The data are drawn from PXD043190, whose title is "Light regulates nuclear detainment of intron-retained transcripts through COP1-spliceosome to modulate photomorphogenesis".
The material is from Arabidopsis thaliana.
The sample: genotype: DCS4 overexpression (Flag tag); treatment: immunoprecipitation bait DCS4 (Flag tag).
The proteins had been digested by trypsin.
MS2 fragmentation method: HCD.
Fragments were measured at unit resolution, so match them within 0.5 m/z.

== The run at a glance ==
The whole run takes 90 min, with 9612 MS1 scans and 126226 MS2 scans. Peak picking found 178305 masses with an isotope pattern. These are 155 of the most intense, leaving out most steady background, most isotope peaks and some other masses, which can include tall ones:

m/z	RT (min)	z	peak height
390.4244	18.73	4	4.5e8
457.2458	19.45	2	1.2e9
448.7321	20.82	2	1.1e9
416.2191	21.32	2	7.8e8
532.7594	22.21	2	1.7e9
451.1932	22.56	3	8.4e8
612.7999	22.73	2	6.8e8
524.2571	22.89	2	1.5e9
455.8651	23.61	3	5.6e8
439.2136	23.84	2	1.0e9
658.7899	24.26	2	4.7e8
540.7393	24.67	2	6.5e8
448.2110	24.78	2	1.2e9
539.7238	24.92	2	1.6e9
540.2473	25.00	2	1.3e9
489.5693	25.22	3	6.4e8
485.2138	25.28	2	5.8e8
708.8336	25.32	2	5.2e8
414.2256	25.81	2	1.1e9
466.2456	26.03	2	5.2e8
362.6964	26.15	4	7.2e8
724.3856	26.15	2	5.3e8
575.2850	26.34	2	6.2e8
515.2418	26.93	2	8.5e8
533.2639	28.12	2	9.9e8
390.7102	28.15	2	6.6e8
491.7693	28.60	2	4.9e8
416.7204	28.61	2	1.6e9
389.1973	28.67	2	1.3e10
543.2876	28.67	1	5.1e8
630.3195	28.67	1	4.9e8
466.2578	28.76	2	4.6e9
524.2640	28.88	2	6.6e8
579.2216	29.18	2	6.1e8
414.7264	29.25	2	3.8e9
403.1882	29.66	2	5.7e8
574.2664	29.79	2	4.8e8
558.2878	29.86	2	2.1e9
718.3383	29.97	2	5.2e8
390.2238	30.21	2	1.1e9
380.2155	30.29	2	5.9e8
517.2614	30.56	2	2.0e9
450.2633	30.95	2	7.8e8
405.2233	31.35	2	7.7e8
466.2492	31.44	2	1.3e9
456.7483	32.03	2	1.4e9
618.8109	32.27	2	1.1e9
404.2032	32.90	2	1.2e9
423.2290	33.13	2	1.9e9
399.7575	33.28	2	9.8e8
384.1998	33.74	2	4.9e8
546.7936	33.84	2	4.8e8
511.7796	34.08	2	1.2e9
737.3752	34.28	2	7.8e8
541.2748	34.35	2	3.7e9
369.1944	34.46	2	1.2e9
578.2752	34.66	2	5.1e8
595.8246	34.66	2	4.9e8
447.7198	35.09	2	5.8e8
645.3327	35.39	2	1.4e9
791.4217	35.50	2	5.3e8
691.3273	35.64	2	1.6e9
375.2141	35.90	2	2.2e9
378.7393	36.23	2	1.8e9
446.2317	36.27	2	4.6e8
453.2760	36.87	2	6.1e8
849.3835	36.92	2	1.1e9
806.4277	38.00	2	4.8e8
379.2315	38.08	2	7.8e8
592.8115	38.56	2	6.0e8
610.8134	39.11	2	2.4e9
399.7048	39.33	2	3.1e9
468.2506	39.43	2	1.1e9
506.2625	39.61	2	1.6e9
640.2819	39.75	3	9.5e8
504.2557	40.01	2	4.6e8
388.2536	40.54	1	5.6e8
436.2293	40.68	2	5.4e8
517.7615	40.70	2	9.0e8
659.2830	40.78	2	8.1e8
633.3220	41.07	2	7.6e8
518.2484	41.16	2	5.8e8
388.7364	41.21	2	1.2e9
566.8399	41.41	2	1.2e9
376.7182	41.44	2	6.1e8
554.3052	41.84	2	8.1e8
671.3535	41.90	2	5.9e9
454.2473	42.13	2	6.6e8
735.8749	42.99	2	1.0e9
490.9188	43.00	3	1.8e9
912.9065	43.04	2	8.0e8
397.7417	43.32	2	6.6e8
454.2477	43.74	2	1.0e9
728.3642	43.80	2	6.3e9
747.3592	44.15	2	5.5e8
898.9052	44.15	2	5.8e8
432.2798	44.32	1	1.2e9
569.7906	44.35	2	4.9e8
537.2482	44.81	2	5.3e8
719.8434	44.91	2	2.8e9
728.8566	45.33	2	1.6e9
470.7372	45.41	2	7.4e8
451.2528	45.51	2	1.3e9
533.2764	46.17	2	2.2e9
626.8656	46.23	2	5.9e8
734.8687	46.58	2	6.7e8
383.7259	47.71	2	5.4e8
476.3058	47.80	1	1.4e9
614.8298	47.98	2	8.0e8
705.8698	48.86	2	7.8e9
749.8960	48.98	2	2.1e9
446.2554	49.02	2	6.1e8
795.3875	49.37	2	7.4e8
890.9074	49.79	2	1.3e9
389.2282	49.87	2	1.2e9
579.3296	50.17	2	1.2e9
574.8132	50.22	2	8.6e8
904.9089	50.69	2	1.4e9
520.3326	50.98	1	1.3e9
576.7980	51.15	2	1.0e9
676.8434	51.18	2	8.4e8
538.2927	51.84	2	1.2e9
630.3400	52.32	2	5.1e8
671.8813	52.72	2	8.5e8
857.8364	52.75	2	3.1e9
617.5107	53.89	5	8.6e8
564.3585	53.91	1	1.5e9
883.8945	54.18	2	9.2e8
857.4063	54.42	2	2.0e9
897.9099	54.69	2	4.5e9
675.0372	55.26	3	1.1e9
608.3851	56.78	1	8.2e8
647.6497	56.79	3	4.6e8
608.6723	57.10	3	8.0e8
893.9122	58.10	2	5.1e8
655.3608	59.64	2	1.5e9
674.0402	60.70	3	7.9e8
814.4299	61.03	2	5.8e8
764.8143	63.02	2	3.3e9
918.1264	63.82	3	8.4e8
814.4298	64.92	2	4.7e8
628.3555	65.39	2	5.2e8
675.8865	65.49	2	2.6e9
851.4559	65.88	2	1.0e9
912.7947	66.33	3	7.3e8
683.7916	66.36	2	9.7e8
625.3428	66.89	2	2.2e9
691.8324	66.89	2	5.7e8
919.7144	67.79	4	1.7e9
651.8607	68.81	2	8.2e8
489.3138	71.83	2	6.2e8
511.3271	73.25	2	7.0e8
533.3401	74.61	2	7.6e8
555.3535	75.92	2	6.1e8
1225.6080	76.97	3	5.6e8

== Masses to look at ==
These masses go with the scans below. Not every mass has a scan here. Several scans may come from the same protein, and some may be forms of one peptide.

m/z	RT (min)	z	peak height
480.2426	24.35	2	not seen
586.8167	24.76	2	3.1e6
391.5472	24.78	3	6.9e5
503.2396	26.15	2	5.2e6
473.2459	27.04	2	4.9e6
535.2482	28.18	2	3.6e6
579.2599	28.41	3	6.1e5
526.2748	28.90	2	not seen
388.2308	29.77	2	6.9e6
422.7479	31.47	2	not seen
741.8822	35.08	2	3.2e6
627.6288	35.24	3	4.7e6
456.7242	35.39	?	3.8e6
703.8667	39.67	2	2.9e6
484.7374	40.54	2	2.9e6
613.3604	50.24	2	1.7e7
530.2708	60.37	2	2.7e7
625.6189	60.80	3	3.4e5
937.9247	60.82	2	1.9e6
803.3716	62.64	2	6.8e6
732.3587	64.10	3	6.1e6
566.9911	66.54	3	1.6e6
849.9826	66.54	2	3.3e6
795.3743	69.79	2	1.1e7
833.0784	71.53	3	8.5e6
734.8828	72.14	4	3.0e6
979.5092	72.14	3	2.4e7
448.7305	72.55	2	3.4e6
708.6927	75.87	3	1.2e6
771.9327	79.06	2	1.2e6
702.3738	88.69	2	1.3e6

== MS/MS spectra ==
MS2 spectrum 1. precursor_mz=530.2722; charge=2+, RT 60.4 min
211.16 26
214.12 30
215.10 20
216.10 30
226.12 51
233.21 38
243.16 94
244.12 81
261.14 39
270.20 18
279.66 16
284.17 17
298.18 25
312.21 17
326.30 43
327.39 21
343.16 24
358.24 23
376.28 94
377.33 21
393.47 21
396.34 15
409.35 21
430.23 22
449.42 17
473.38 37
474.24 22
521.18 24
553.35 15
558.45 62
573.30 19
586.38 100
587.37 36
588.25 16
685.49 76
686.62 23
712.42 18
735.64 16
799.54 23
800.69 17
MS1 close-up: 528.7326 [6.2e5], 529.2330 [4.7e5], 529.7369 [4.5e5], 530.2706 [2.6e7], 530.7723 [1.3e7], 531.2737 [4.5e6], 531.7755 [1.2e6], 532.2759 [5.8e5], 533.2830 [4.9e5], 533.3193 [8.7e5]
Annotation:
- b3, 376.28
- b4, 473.38
- b5, 586.38
- b6, 685.49
- b2-H2O, 243.16
- a2, 233.21
- b2 or y2, 261.14
- b3-H2O or y3-NH3, 358.24
- y7 or b7, 799.54
- precursor-H2O++, 521.18
- b3 13C, 377.33
- b6 13C, 686.62
Candidates, best first:
  M(+15.99)IDPIVNEL, confident

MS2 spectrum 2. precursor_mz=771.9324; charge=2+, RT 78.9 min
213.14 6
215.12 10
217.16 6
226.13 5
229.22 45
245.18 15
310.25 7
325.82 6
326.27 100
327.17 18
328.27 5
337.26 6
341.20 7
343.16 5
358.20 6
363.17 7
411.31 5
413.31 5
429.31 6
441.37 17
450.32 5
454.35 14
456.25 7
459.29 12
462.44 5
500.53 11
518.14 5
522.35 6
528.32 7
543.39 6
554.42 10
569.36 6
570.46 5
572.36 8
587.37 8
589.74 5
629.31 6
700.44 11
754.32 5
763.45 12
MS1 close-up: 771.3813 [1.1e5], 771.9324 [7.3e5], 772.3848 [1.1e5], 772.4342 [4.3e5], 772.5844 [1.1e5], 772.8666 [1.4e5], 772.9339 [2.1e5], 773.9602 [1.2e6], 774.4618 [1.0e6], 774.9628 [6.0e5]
Annotation:
- y2, 229.22
- y3, 326.27
- b2, 245.18
- b3, 358.20
- b4, 459.29
- b5, 572.36
- b6, 700.44
- b4-H2O, 441.37
- b5-H2O, 554.42
- a2, 217.16
Candidates, best first:
  MIITLQPGYSIPPL, confident

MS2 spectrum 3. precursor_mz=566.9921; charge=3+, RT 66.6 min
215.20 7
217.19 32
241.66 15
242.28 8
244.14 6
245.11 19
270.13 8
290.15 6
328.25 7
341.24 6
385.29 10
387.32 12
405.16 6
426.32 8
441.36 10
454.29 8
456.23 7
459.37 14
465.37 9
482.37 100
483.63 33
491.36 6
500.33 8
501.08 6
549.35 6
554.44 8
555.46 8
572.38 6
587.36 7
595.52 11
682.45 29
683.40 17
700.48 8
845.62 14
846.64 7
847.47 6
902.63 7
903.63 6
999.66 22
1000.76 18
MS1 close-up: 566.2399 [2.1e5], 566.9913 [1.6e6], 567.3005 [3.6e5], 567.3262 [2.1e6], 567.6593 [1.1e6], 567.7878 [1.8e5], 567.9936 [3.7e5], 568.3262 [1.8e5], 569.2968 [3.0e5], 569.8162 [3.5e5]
Compared with scan 2, the neutral mass is about 156.10 Da heavier. The peaks in common include that scan's b2, b4, b5 and b6. Shifted by that mass: that scan's y2 to 385.29 (y3 here), y3 to 482.37 (y4 here).
Annotation:
- y3, 385.29
- y4, 482.37
- y4++, 241.66
- y5, 595.52
- y6, 682.45
- y7, 845.62
- y8, 902.63
- y9, 999.66
- b2, 245.11
- b4, 459.37
- b5, 572.38
- b6, 700.48
- y4-NH3, 465.37
- y9-H2O++, 491.36
- b4-H2O, 441.36
- b5-H2O, 554.44
- a2, 217.19
- y9++ or b9-H2O++, 500.33
- y7 13C, 846.64
Candidates, best first:
  MIITLQPGYSIPPLR, confident

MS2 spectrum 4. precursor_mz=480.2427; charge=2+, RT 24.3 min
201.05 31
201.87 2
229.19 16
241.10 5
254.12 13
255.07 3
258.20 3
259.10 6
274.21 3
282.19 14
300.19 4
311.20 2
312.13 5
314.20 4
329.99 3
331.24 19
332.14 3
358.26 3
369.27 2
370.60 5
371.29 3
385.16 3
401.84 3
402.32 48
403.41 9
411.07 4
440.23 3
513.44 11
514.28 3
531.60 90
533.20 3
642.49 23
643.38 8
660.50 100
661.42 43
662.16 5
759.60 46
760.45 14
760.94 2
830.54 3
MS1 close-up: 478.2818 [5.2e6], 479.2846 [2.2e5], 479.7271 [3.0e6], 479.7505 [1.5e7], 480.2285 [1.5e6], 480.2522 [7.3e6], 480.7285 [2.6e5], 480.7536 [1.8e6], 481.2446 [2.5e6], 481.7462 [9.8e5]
Annotation:
- y2, 274.21
- y3, 331.24
- y4, 402.32
- y5, 531.60
- y6, 660.50
- y7, 759.60
- y8, 830.54
- b2, 201.05
- b3, 300.19
- y3-NH3, 314.20
- y5-H2O, 513.44
- y6-H2O, 642.49
- b3-H2O, 282.19
- y4 13C, 403.41
- y6-H2O 13C, 643.38
- y6 13C, 661.42
- y7 13C, 760.45
Candidates, best first:
  EAVEEAGVR, confident

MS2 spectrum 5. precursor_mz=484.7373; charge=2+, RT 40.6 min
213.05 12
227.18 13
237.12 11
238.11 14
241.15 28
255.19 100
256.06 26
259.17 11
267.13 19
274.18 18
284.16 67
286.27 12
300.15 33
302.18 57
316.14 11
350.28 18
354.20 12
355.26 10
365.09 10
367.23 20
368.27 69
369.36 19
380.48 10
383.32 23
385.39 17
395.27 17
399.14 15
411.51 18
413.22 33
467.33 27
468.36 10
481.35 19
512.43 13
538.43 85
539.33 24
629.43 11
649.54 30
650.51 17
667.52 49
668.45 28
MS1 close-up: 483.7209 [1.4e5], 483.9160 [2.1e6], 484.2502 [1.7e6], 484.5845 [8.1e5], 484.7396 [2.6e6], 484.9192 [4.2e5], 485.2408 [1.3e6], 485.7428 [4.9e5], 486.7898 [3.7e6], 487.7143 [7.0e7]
Annotation:
- y2, 255.19
- y3, 368.27
- y4, 481.35
- y5, 538.43
- y6, 667.52
- b3, 302.18
- y3-H2O, 350.28
- b3-H2O, 284.16
- b4-H2O, 413.22
- a3, 274.18
- y3 13C, 369.36
- y5 13C, 539.33
Candidates, best first:
  DGEEGLLVH, confident

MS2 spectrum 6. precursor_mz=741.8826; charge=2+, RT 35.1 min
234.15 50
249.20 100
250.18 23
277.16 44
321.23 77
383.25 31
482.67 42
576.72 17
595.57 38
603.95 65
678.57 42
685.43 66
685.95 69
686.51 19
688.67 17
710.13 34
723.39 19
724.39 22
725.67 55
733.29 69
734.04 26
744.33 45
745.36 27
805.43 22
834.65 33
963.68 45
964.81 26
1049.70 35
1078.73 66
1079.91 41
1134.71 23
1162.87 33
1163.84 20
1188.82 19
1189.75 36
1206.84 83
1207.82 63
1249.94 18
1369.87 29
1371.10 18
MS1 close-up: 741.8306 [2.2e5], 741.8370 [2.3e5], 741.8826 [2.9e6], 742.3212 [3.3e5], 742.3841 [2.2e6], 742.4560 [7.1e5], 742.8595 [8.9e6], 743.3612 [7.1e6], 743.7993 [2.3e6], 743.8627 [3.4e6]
Annotation:
- y3, 321.23
- y6, 678.57
- y7, 834.65
- y8, 963.68
- y8++, 482.67
- y9, 1078.73
- y10, 1206.84
- y10++, 603.95
- y11, 1369.87
- y11++, 685.43
- b6, 805.43
- b8, 1049.70
- b9, 1162.87
- b10, 1249.94
- y10-H2O, 1188.82
- a2, 249.20
- a9, 1134.71
- precursor-H2O++, 733.29
- y8 13C, 964.81
- y9 13C, 1079.91
- b9 13C, 1163.84
- y10 13C, 1207.82
Candidates, best first:
  IYQDERPFISSK, confident

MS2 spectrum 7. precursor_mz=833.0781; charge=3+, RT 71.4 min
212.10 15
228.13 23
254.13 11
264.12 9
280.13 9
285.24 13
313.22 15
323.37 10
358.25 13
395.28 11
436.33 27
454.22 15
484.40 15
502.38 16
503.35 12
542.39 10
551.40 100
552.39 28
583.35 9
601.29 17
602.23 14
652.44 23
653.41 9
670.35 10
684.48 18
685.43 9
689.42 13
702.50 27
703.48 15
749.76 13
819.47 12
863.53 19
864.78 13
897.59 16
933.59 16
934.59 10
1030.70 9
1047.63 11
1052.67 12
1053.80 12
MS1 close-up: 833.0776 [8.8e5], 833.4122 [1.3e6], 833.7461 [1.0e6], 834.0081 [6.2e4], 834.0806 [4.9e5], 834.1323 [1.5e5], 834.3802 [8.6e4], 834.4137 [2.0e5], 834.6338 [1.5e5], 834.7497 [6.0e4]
Annotation:
- y3, 264.12
- y7, 652.44
- y10, 933.59
- b5, 454.22
- b6, 601.29
- b7, 702.50
- b3-H2O, 280.13
- b5-H2O, 436.33
- b6-H2O, 583.35
- b7-H2O, 684.48
- y7 13C, 653.41
- b7-H2O 13C, 685.43
- b7 13C, 703.48
- y10 13C, 934.59
Candidates, best first:
  EAPVGFTPPQLDPNTPSPIFAGSTG, fairly confident

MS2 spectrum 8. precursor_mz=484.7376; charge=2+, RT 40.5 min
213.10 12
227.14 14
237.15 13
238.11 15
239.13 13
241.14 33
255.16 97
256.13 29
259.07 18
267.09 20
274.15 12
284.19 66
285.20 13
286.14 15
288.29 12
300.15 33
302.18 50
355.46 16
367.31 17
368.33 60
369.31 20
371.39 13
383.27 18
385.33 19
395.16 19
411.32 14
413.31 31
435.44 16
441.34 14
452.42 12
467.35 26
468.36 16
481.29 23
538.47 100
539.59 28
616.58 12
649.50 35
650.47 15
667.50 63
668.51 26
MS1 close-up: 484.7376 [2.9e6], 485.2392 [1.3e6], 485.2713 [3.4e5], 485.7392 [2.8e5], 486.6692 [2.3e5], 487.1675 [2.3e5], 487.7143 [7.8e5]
Same precursor as scan 5 and at about the same time. The peaks in common include scan 5's b3, y2, y3, y4, y5 and y6.
Annotation:
- y2, 255.16
- y3, 368.33
- y4, 481.29
- y4++, 241.14
- y5, 538.47
- y6, 667.50
- b3, 302.18
- b3-H2O, 284.19
- a3, 274.15
- y3 13C, 369.31
- y5 13C, 539.59
- y6 13C, 668.51
Candidates, best first:
  DGEEGLLVH, confident

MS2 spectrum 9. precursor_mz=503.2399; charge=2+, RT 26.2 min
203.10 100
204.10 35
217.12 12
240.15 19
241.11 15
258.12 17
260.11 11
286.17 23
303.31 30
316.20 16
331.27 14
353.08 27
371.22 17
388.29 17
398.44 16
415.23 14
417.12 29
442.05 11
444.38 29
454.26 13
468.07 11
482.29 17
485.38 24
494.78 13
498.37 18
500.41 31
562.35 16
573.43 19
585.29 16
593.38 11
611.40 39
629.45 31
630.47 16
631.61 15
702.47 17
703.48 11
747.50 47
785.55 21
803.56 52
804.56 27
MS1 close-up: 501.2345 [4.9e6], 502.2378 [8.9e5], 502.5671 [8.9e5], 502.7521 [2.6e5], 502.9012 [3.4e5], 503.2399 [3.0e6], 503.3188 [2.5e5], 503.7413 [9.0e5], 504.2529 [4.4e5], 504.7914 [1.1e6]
Annotation:
- y2, 203.10
- y3, 316.20
- y4, 444.38
- y5, 573.43
- y6, 702.47
- b5, 562.35
- b7, 803.56
- b3-H2O, 286.17
- b4-H2O, 415.23
- b7-H2O, 785.55
- b7 13C, 804.56
Candidates, best first:
  SSEEEKLPS, confident

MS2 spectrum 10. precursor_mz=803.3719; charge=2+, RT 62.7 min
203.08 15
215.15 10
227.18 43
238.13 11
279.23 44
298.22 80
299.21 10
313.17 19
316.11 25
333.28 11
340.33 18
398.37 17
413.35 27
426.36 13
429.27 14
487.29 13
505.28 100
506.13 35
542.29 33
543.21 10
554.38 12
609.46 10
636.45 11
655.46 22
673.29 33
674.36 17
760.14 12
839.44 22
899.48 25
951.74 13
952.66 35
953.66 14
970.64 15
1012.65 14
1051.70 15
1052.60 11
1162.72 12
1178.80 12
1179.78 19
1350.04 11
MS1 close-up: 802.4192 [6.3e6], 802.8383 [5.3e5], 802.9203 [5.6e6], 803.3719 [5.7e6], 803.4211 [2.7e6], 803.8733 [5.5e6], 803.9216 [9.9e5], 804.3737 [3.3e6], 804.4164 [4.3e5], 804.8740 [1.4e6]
Annotation:
- y2, 279.23
- y4, 505.28
- y5, 636.45
- b2, 203.08
- b3, 316.11
- b4, 429.27
- b9, 970.64
- y4-H2O, 487.29
- b3-H2O, 298.22
- y4 13C, 506.13
Candidates, best first:
  TTILPAEDEMPEIM(+15.99), fairly confident

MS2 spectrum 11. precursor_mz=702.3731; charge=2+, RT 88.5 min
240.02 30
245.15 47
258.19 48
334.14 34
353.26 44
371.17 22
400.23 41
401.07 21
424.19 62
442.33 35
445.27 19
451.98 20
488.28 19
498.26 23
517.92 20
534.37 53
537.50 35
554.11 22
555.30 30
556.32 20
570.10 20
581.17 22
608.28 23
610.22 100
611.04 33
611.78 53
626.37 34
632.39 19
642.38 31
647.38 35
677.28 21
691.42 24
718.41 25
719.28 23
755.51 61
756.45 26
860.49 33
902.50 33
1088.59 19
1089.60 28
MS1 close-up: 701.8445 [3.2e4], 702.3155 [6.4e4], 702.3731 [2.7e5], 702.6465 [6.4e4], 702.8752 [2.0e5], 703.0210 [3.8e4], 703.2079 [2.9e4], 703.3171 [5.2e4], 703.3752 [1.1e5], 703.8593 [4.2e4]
Annotation:
- y2, 245.15
- b2, 258.19
- b3, 371.17
- b4, 442.33
- b5, 555.30
- b6, 626.37
- b7, 755.51
- b8, 902.50
- b10, 1088.59
- b3-H2O, 353.26
- b4-H2O, 424.19
- b6-H2O, 608.28
- b7 13C, 756.45
Candidates, best first:
  EQLAIAEFADALL, confident

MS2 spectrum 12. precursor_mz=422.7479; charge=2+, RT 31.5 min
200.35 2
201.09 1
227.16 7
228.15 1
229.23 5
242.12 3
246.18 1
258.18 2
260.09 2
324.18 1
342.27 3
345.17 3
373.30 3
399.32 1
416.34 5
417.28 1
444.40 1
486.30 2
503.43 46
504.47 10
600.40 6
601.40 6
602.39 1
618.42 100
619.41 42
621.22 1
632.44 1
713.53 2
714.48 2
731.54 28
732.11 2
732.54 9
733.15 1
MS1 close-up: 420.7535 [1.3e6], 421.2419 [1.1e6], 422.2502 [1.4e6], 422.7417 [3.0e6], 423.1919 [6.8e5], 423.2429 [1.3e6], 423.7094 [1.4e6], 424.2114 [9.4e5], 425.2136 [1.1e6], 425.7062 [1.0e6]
Annotation:
- y2, 246.18
- y4, 416.34
- y5, 503.43
- y6, 618.42
- y7, 731.54
- b2, 227.16
- y2-NH3, 229.23
- y6-H2O, 600.40
- y7-H2O, 713.53
- y4 13C, 417.28
- y5 13C, 504.47
- y6 13C, 619.41
Candidates, best first:
  IIDSGLAR, tentative
  LLDSQLR, tentative
Another sequence also explains some of the peaks.

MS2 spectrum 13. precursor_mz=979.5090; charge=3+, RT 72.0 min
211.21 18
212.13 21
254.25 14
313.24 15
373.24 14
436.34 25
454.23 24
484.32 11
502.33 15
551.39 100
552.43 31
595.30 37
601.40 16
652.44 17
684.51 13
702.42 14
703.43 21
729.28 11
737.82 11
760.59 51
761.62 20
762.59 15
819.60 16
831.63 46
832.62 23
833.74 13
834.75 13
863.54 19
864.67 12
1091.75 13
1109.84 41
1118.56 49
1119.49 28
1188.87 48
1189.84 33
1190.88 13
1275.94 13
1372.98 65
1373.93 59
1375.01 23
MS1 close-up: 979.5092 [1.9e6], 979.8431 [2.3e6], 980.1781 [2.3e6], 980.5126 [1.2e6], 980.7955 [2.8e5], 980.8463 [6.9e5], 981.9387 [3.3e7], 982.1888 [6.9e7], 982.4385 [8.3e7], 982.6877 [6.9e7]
Relative to scan 7, this peptide measures about 439.29 Da heavier. Recurring here: that scan's b5, b6 and b7. Shifted by that mass: that scan's y3 to 703.43 (y7 here), y7 to 1091.75 (y11 here), y10 to 1372.98 (y14 here).
Annotation:
- y7, 703.43
- y8, 760.59
- y9, 831.63
- y11, 1091.75
- y12, 1188.87
- y12++, 595.30
- y13, 1275.94
- y14, 1372.98
- y15++, 737.82
- y22++, 1118.56
- b5, 454.23
- b6, 601.40
- b7, 702.42
- b5-H2O, 436.34
- b7-H2O, 684.51
- y8 13C, 761.62
- y9 13C, 832.62
- y12 13C, 1189.84
- y14 13C, 1373.93
Candidates, best first:
  EAPVGFTPPQLDPNTPSPIFAGSTGGLLR, fairly confident

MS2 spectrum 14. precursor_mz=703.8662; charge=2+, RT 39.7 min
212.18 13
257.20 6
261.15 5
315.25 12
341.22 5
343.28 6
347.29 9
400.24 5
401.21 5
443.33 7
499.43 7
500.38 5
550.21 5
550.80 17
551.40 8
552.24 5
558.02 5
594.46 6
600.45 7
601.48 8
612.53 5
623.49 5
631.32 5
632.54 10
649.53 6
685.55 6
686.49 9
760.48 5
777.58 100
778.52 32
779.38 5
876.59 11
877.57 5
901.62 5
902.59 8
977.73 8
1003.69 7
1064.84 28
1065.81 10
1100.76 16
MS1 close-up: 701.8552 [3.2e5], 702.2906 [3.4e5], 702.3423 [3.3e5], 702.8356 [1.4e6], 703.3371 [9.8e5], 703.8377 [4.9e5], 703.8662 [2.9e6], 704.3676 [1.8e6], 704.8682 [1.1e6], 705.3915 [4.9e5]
Annotation:
- y6, 623.49
- y8, 777.58
- y9, 876.59
- y10, 977.73
- y11, 1064.84
- b4, 343.28
- y2-H2O, 257.20
- y8-NH3, 760.48
- b3-H2O, 212.18
- b7-H2O, 612.53
- y3-NH3 or a4, 315.25
- y8 13C, 778.52
- y9 13C, 877.57
- y11 13C, 1065.81
Candidates, best first:
  ATGISTVPGSGFGQK, fairly confident

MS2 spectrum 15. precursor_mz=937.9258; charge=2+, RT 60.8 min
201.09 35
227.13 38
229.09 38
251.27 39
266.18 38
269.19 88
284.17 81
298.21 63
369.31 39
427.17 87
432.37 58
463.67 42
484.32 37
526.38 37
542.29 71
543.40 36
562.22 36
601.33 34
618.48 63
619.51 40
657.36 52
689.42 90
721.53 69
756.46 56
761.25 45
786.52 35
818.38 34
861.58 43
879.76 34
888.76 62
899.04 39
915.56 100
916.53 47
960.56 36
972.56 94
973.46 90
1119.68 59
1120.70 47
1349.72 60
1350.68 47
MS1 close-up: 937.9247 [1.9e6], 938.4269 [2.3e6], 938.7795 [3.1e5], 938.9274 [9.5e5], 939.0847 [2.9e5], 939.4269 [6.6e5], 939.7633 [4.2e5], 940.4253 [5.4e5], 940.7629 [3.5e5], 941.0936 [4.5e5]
Annotation:
- y2, 269.19
- y3, 432.37
- y5, 618.48
- y6, 689.42
- y7, 818.38
- y8, 915.56
- y9, 972.56
- y10, 1119.68
- y12, 1349.72
- y16++, 888.76
- b3, 284.17
- b5, 526.38
- b7, 756.46
- b9, 960.56
- y2-H2O, 251.27
- b3-H2O, 266.18
- y8 13C, 916.53
- y10 13C, 1120.70
- y12 13C, 1350.68
Candidates, best first:
  VPSLEDDFGPEAGEYLH, confident

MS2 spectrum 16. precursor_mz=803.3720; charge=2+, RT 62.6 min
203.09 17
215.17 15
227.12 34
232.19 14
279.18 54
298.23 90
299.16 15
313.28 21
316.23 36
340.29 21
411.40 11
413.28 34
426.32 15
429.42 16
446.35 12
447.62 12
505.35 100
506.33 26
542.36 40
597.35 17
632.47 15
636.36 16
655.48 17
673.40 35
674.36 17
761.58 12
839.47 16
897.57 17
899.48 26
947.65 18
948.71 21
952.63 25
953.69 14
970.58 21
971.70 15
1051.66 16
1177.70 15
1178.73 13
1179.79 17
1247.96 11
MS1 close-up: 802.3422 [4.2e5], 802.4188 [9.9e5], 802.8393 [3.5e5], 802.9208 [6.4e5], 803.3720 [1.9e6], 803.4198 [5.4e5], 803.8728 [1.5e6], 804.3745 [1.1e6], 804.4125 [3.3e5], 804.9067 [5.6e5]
The same precursor as scan 10 and at about the same time. Recurring here: scan 10's b2, b3, b4, b9, y2, y4 and y5.
Annotation:
- y2, 279.18
- y4, 505.35
- y5, 636.36
- y10, 1177.70
- b2, 203.09
- b3, 316.23
- b4, 429.42
- b6, 597.35
- b9, 970.58
- b3-H2O, 298.23
- b4-H2O, 411.40
- b9-H2O, 952.63
- y4 13C, 506.33
- b9-H2O 13C, 953.69
- b9 13C, 971.70
- y10 13C, 1178.73
Candidates, best first:
  TTILPAEDEMPEIM(+15.99), confident

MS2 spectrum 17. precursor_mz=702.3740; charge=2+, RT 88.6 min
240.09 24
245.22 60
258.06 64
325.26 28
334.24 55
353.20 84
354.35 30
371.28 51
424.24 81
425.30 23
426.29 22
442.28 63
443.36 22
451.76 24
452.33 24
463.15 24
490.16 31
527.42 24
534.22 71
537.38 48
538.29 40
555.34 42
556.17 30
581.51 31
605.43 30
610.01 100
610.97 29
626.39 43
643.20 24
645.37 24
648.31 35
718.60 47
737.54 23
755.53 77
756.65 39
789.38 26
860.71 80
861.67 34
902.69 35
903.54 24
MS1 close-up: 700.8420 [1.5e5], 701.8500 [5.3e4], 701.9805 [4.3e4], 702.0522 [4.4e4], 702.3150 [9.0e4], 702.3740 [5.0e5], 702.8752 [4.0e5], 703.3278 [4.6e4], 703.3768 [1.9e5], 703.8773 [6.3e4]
Same precursor as scan 11 and at about the same time. Shared peaks include that scan's b2, b3, b4, b5, b6, b7 and y2.
Annotation:
- y2, 245.22
- b2, 258.06
- b3, 371.28
- b4, 442.28
- b5, 555.34
- b6, 626.39
- b7, 755.53
- b2-H2O, 240.09
- b3-H2O, 353.20
- b4-H2O, 424.24
- b5-H2O, 537.38
- a5, 527.42
- b3-H2O 13C, 354.35
- b4 13C, 443.36
- b7 13C, 756.65
Candidates, best first:
  EQLAIAEFADALL, confident

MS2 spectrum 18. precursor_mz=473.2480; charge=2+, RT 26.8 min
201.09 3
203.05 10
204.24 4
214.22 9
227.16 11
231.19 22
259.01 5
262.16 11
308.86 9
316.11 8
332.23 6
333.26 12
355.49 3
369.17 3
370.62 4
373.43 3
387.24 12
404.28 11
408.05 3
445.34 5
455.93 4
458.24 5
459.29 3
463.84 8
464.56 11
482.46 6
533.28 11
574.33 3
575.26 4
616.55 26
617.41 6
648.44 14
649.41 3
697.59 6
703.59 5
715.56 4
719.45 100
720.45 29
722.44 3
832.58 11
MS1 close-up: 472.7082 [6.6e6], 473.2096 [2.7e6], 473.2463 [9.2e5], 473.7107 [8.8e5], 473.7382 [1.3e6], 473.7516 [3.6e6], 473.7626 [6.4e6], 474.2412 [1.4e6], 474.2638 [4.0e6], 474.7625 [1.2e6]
Annotation:
- y2, 262.16
- y3, 333.26
- y4, 404.28
- y4++, 203.05
- y5, 533.28
- y6, 648.44
- y7, 719.45
- y8, 832.58
- b2, 227.16
- y4-NH3, 387.24
- precursor-H2O++, 464.56
- y6 13C, 649.41
- y7 13C, 720.45
Candidates, best first:
  LIADEAADK, confident

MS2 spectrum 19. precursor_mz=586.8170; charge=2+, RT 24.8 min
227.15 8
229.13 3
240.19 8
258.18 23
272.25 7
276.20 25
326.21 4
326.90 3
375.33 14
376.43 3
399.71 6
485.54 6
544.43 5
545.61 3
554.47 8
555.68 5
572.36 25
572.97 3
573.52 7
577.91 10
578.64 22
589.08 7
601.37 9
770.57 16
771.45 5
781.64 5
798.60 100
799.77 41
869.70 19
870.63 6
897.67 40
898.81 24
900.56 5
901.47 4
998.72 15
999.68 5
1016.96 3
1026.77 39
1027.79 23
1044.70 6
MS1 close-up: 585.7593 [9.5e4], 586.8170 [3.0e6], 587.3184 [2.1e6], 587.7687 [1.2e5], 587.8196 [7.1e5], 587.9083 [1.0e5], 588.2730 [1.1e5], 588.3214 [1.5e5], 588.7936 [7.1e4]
Annotation:
- y2, 276.20
- y3, 375.33
- y5, 601.37
- b5, 485.54
- b6, 572.36
- b8, 798.60
- b9, 897.67
- b10, 1026.77
- y2-H2O, 258.18
- b6-H2O, 554.47
- b8-NH3, 781.64
- a6, 544.43
- a8, 770.57
- a10 or y10-H2O, 998.72
- precursor-H2O++, 577.91
- y3 13C, 376.43
- b8 13C, 799.77
- b9 13C, 898.81
- b10 13C, 1027.79
Candidates, best first:
  RGGLTSPEVEK, confident

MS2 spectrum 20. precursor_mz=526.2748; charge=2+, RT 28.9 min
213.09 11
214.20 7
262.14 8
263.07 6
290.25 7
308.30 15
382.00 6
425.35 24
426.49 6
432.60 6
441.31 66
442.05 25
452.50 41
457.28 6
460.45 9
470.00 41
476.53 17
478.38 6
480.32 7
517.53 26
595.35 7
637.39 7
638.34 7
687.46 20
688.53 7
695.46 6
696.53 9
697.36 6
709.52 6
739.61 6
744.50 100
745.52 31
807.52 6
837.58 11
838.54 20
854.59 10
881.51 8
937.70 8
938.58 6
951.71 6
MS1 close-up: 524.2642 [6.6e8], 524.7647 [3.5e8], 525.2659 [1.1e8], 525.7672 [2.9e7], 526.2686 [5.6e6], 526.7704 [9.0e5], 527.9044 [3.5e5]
Annotation:
- y3, 425.35
- y5, 687.46
- y6, 744.50
- y7, 881.51
- y7++, 441.31
- y8++, 470.00
- b3, 308.30
- b3-H2O, 290.25
- precursor-H2O++, 517.53
- y3 13C, 426.49
- y5 13C, 688.53
- y6 13C, 745.52
Candidates, best first:
  IGHGFDLHR, confident

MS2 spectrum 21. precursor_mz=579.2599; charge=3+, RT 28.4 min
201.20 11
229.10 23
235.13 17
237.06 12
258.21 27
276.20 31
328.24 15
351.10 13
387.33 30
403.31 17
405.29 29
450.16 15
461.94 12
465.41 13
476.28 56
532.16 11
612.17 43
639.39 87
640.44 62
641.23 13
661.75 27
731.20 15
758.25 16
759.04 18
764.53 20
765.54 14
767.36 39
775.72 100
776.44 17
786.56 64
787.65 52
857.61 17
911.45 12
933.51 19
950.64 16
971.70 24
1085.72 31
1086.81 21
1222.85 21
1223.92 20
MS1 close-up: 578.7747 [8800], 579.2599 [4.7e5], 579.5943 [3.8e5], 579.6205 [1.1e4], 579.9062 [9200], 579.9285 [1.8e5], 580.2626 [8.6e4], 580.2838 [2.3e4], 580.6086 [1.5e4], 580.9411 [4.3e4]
Annotation:
- y2, 276.20
- y3, 405.29
- y5, 639.39
- y6, 786.56
- y7, 857.61
- y8, 971.70
- y9, 1085.72
- y10, 1222.85
- y10++, 612.17
- y11++, 661.75
- y13++, 775.72
- b9, 950.64
- b13++, 731.20
- y3-H2O or a4, 387.33
- y9 13C, 1086.81
- y10 13C, 1223.92
Candidates, best first:
  GENNVHNNAFYAEEK, confident

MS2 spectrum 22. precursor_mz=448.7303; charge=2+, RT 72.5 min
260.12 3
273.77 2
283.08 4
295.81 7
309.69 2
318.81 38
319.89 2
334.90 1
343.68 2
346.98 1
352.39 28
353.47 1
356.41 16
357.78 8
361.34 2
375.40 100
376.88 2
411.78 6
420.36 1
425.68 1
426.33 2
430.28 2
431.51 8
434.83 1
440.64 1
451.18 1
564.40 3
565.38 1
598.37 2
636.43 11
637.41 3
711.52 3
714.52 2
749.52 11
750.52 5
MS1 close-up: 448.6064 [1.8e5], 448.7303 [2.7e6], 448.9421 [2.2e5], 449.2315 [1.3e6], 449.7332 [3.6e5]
Annotation:
- y3, 375.40
- y5, 636.43
- y5++, 318.81
- b5, 637.41
- b6, 750.52
Candidates, best first:
  LM(+15.99)NFDIK, doubtful
  GFAMETLK, doubtful
Another sequence also explains some of the peaks.

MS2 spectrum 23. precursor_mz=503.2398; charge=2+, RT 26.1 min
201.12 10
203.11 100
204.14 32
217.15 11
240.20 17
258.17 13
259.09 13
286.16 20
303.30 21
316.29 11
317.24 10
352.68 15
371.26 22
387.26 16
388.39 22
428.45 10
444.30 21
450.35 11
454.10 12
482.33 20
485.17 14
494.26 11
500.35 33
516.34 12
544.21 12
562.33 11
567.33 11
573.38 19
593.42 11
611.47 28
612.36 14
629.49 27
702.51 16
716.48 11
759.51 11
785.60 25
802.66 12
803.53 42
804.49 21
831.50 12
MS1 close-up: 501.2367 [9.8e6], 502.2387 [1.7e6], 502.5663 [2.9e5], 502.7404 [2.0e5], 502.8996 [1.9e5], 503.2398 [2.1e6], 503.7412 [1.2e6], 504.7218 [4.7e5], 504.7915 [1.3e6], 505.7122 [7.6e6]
The same precursor as scan 9 and at about the same time. Recurring here: scan 9's b5, b7, y2, y3, y4, y5 and y6.
Annotation:
- y2, 203.11
- y3, 316.29
- y4, 444.30
- y5, 573.38
- y6, 702.51
- y7, 831.50
- b5, 562.33
- b7, 803.53
- b3-H2O, 286.16
- b5-H2O, 544.21
- precursor-H2O++, 494.26
- b7 13C, 804.49
Candidates, best first:
  SSEEEKLPS, confident

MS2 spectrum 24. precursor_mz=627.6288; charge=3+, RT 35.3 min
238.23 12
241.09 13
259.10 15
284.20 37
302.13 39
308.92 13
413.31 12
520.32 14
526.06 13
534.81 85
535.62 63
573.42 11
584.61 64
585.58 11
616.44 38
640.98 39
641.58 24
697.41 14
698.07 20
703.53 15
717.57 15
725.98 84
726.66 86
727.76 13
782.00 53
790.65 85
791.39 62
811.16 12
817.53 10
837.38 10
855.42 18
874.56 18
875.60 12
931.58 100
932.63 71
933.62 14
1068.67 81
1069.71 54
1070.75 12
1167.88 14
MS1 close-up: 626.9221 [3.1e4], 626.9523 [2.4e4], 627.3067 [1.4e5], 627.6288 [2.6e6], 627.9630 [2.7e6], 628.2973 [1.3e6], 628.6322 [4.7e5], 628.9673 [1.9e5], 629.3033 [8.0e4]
Annotation:
- y5, 616.44
- y5++, 308.92
- y6, 703.53
- y7, 817.53
- y8, 874.56
- y9, 931.58
- y10, 1068.67
- y10++, 534.81
- y11++, 584.61
- y12++, 640.98
- y14++, 725.98
- y15++, 790.65
- b3, 302.13
- y10-H2O++, 526.06
- b3-H2O, 284.20
- b4-H2O, 413.31
- a6, 573.42
- y13++ or b7-NH3, 697.41
- y8 13C, 875.60
- y9 13C, 932.63
- y10 13C, 1069.71
Candidates, best first:
  DGEEGLLVHGGNSPTNER, confident

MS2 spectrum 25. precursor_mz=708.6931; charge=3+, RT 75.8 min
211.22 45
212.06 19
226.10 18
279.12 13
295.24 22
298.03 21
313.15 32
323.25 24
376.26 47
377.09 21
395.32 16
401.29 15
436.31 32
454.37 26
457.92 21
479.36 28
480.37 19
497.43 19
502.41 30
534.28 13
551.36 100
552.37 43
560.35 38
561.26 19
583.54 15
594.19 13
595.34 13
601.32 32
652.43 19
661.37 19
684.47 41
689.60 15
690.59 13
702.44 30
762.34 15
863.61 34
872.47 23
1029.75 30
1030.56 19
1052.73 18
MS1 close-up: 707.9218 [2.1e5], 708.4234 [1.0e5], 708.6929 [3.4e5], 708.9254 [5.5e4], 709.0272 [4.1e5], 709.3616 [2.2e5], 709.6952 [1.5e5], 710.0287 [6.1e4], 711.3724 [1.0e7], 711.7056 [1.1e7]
Against scan 7, this peptide measures about 373.16 Da lighter. Shared peaks include that scan's b5, b6 and b7. Moved by the same mass: scan 7's y7 to 279.12 (y2 here), y10 to 560.35 (y5 here).
Annotation:
- y2, 279.12
- y3, 376.26
- y5, 560.35
- y6, 661.37
- y8, 872.47
- b3, 298.03
- b5, 454.37
- b6, 601.32
- b7, 702.44
- b5-H2O, 436.31
- y5 13C, 561.26
Candidates, best first:
  EAPVGFTPPQLDPNTPSPIF, fairly confident

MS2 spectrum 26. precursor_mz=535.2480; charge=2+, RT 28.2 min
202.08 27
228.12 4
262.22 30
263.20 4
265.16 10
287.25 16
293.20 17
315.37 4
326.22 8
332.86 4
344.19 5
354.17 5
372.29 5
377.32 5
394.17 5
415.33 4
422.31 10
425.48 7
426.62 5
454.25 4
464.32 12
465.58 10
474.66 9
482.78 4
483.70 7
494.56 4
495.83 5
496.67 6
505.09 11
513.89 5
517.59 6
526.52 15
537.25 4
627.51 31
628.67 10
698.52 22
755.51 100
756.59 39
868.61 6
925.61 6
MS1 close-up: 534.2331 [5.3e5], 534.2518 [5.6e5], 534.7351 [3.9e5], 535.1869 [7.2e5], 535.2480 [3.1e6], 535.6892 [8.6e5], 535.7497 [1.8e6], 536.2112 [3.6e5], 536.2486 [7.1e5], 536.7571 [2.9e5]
Annotation:
- y2, 262.22
- y3, 377.32
- y4, 464.32
- y5, 627.51
- y6, 698.52
- y7, 755.51
- y8, 868.61
- y9, 925.61
- b3, 202.08
- b4, 315.37
- b5, 372.29
- b6-H2O, 425.48
- a4, 287.25
- a6, 415.33
- precursor-H2O++, 526.52
- y5 13C, 628.67
- y7 13C, 756.59
Candidates, best first:
  SGGLGAYSDSR, confident

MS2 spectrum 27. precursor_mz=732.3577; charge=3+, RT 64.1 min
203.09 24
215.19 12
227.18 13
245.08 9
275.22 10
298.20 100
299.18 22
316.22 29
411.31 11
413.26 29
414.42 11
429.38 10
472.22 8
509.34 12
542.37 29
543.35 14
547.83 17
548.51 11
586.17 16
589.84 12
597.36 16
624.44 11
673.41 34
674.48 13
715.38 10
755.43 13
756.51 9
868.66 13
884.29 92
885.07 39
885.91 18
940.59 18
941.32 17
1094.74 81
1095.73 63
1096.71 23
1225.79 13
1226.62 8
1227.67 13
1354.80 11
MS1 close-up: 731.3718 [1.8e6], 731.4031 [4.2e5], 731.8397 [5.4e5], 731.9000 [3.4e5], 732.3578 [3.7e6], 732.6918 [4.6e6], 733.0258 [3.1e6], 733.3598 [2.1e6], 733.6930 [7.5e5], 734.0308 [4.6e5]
Compared with scan 16, the neutral mass is about 589.32 Da heavier. Recurring here: scan 16's b2, b3, b4 and b6. Shifted by that mass: scan 16's y2 to 868.66 (y7 here), y4 to 1094.74 (y9 here), y5 to 1225.79 (y10 here).
Annotation:
- y2, 275.22
- y4, 509.34
- y5, 624.44
- y6, 755.43
- y7, 868.66
- y9, 1094.74
- y9++, 547.83
- y10, 1225.79
- y11, 1354.80
- y15++, 884.29
- y15+++, 589.84
- y16++, 940.59
- b2, 203.09
- b3, 316.22
- b4, 429.38
- b4++, 215.19
- b6, 597.36
- b3-H2O, 298.20
- b4-H2O, 411.31
- b10-H2O++, 542.37
- y9 13C, 1095.73
- y10 13C, 1226.62
Candidates, best first:
  TTILPAEDEMPEIMDSFKK, confident

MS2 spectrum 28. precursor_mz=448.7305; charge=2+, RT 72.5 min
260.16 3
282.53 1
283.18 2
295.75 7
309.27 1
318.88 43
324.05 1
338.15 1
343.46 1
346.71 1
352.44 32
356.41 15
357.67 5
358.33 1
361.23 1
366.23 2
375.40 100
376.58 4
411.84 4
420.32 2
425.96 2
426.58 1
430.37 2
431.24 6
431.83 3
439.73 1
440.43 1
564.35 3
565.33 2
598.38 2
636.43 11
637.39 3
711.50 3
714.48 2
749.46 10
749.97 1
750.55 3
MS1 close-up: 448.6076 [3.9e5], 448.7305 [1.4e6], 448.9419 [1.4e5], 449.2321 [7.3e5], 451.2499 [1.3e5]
Annotation:
- y2, 260.16
- y3, 375.40
- y5, 636.43
- y5++, 318.88
- y3 13C, 376.58
Candidates, best first:
  LM(+15.99)NFDIK, leaning

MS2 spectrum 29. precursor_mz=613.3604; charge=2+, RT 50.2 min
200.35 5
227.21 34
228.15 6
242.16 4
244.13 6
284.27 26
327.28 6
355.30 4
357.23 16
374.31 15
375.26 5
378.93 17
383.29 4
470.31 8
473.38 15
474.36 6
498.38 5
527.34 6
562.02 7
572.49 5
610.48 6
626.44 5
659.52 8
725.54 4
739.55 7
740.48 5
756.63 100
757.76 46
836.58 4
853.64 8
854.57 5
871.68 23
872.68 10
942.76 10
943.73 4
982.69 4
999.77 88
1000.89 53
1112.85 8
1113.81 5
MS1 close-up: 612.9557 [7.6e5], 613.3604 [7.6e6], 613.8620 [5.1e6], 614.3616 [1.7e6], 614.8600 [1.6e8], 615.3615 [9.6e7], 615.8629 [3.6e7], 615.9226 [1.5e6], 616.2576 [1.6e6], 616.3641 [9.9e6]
Annotation:
- y3, 374.31
- y4, 473.38
- y5, 572.49
- y6, 659.52
- y7, 756.63
- y7++, 378.93
- y8, 871.68
- y9, 942.76
- y10, 999.77
- y11, 1112.85
- b2, 227.21
- b3, 284.27
- b4, 355.30
- b5, 470.31
- y2-H2O, 242.16
- y3-NH3, 357.23
- y7-NH3, 739.55
- y8-H2O, 853.64
- y10-NH3, 982.69
- a4, 327.28
- a7, 626.44
- a8, 725.54
- y3 13C, 375.26
- y4 13C, 474.36
- y7 13C, 757.76
- y8 13C, 872.68
- y9 13C, 943.73
- y10 13C, 1000.89
- y11 13C, 1113.81
Candidates, best first:
  LLGADPSVVNLK, confident

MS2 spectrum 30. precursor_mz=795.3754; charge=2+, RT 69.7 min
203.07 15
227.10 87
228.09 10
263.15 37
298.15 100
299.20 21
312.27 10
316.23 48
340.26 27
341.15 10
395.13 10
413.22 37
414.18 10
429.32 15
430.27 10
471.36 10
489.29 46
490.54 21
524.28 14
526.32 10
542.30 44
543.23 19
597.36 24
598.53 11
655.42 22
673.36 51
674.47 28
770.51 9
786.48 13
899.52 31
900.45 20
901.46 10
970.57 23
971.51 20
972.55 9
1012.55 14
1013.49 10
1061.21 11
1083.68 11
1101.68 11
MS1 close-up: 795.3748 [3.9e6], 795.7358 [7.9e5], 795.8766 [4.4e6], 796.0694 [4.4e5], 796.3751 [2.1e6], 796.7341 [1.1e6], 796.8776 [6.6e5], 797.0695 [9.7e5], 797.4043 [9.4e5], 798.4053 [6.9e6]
Compared with scan 10, the neutral mass is about 15.99 Da lighter. Recurring here: scan 10's b2, b3, b4 and b9. Moved by the same mass: that scan's y2 to 263.15, y4 to 489.29.
Annotation:
- y2, 263.15
- y4, 489.29
- b2, 203.07
- b3, 316.23
- b4, 429.32
- b5, 526.32
- b6, 597.36
- b9, 970.57
- b10, 1101.68
- y4-H2O, 471.36
- b3-H2O, 298.15
- precursor-H2O++, 786.48
- b6 13C, 598.53
Candidates, best first:
  TTILPAEDEMPEIM, confident

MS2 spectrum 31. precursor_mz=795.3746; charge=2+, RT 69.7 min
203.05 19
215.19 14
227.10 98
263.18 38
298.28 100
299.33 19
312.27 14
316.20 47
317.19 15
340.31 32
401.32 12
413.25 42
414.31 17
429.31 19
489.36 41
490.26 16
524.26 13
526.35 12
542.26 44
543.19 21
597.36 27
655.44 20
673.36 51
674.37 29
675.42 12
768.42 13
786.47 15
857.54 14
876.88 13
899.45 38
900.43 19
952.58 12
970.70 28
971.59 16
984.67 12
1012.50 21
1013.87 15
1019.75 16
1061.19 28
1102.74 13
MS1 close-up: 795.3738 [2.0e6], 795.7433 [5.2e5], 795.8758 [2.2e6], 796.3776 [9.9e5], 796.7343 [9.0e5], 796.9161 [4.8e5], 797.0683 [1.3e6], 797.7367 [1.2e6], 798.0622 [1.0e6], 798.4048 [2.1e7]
Same precursor as scan 30 and at about the same time. Shared peaks include scan 30's b2, b3, b4, b5, b6, y2 and y4.
Annotation:
- y2, 263.18
- y4, 489.36
- b2, 203.05
- b3, 316.20
- b4, 429.31
- b5, 526.35
- b6, 597.36
- b3-H2O, 298.28
- b9-H2O, 952.58
- a4, 401.32
- precursor-H2O++, 786.47
- y4 13C, 490.26
Candidates, best first:
  TTILPAEDEMPEIM, confident

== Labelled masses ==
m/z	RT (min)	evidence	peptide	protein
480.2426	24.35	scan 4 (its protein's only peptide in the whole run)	EAVEEAGVR	NUDT16 (rests on one peptide)
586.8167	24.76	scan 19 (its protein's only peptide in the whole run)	RGGLTSPEVEK	phosphoglucomutase (alpha-D-glucose-1,6-bisphosphate-dependent) (A0A7G2E3S3) (rests on one peptide)
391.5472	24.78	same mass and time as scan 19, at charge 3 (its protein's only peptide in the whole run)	RGGLTSPEVEK	phosphoglucomutase (alpha-D-glucose-1,6-bisphosphate-dependent) (A0A7G2E3S3) (rests on one peptide)
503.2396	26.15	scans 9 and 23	SSEEEKLPS	UGT74F2
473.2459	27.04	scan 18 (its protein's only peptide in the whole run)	LIADEAADK	At2g19490 (rests on one peptide)
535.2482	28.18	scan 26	SGGLGAYSDSR	GGAT1 (or a close relative)
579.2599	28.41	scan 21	GENNVHNNAFYAEEK	CuAOzeta
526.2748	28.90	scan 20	IGHGFDLHR	ISPF
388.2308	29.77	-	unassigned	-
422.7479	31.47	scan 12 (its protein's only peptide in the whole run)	IIDSGLAR (uncertain)	BIR2, if the peptide is right (rests on one peptide)
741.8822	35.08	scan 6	IYQDERPFISSK	GGAT1 (or a close relative)
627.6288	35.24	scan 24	DGEEGLLVHGGNSPTNER	NSP5
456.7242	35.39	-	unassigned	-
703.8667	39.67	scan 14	ATGISTVPGSGFGQK	GGAT1 (or a close relative)
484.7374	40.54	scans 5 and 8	DGEEGLLVH	NSP5
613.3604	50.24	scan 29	LLGADPSVVNLK	ISPF
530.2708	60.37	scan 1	M(+15.99)IDPIVNEL	At1g03680
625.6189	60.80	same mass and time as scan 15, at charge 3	VPSLEDDFGPEAGEYLH	TSN1
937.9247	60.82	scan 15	VPSLEDDFGPEAGEYLH	TSN1
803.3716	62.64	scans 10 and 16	TTILPAEDEMPEIM(+15.99)	GGAT1
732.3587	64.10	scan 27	TTILPAEDEMPEIMDSFKK	GGAT1
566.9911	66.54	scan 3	MIITLQPGYSIPPLR	rpl23-A
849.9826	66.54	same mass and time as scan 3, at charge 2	MIITLQPGYSIPPLR	rpl23-A
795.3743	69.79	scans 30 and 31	TTILPAEDEMPEIM	GGAT1
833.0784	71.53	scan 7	EAPVGFTPPQLDPNTPSPIFAGSTG	psaD1 (or a close relative)
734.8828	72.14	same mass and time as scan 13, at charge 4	EAPVGFTPPQLDPNTPSPIFAGSTGGLLR	psaD1 (or a close relative)
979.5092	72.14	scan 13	EAPVGFTPPQLDPNTPSPIFAGSTGGLLR	psaD1 (or a close relative)
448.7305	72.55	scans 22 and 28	LM(+15.99)NFDIK (uncertain)	Retroelement pol polyprotein-like (Q9LJS9), if the peptide is right
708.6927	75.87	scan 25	EAPVGFTPPQLDPNTPSPIF	psaD1 (or a close relative)
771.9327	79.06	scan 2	MIITLQPGYSIPPL	rpl23-A
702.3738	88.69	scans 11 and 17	EQLAIAEFADALL	CCT1

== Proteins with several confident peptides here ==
- Scans 2 and 3: 2 peptides of Large ribosomal subunit protein uL23cz/uL23cy (rpl23-A, P61845). These scans cover residues 75-89 of its 93 residues.
- Scans 5, 8 and 24: 2 peptides of Thiohydroximate-O-sulfate sulfur/sulfate-lyase (nitrile-forming) NSP5 (NSP5, Q93XW5). These scans cover residues 294-311 of its 326 residues.
- Scans 6, 10, 14, 16, 26, 27, 30 and 31: 5 peptides of Glutamate--glyoxylate aminotransferase 1 (GGAT1, Q9LR30). These scans cover residues 97-107, 256-267, 423-437 and 445-463 of its 481 residues. 3 of the peptides could also come from a close relative.
- Scans 7, 13 and 25: 3 peptides of Photosystem I reaction center subunit II-1, chloroplastic (psaD1, Q9S7H1). These scans cover residues 62-90 of its 208 residues. Each could also come from a close relative.
- Scans 20 and 29: 2 peptides of 2-C-methyl-D-erythritol 2,4-cyclodiphosphate synthase, chloroplastic (ISPF, Q9CAK8). These scans cover residues 77-85 and 193-204 of its 231 residues.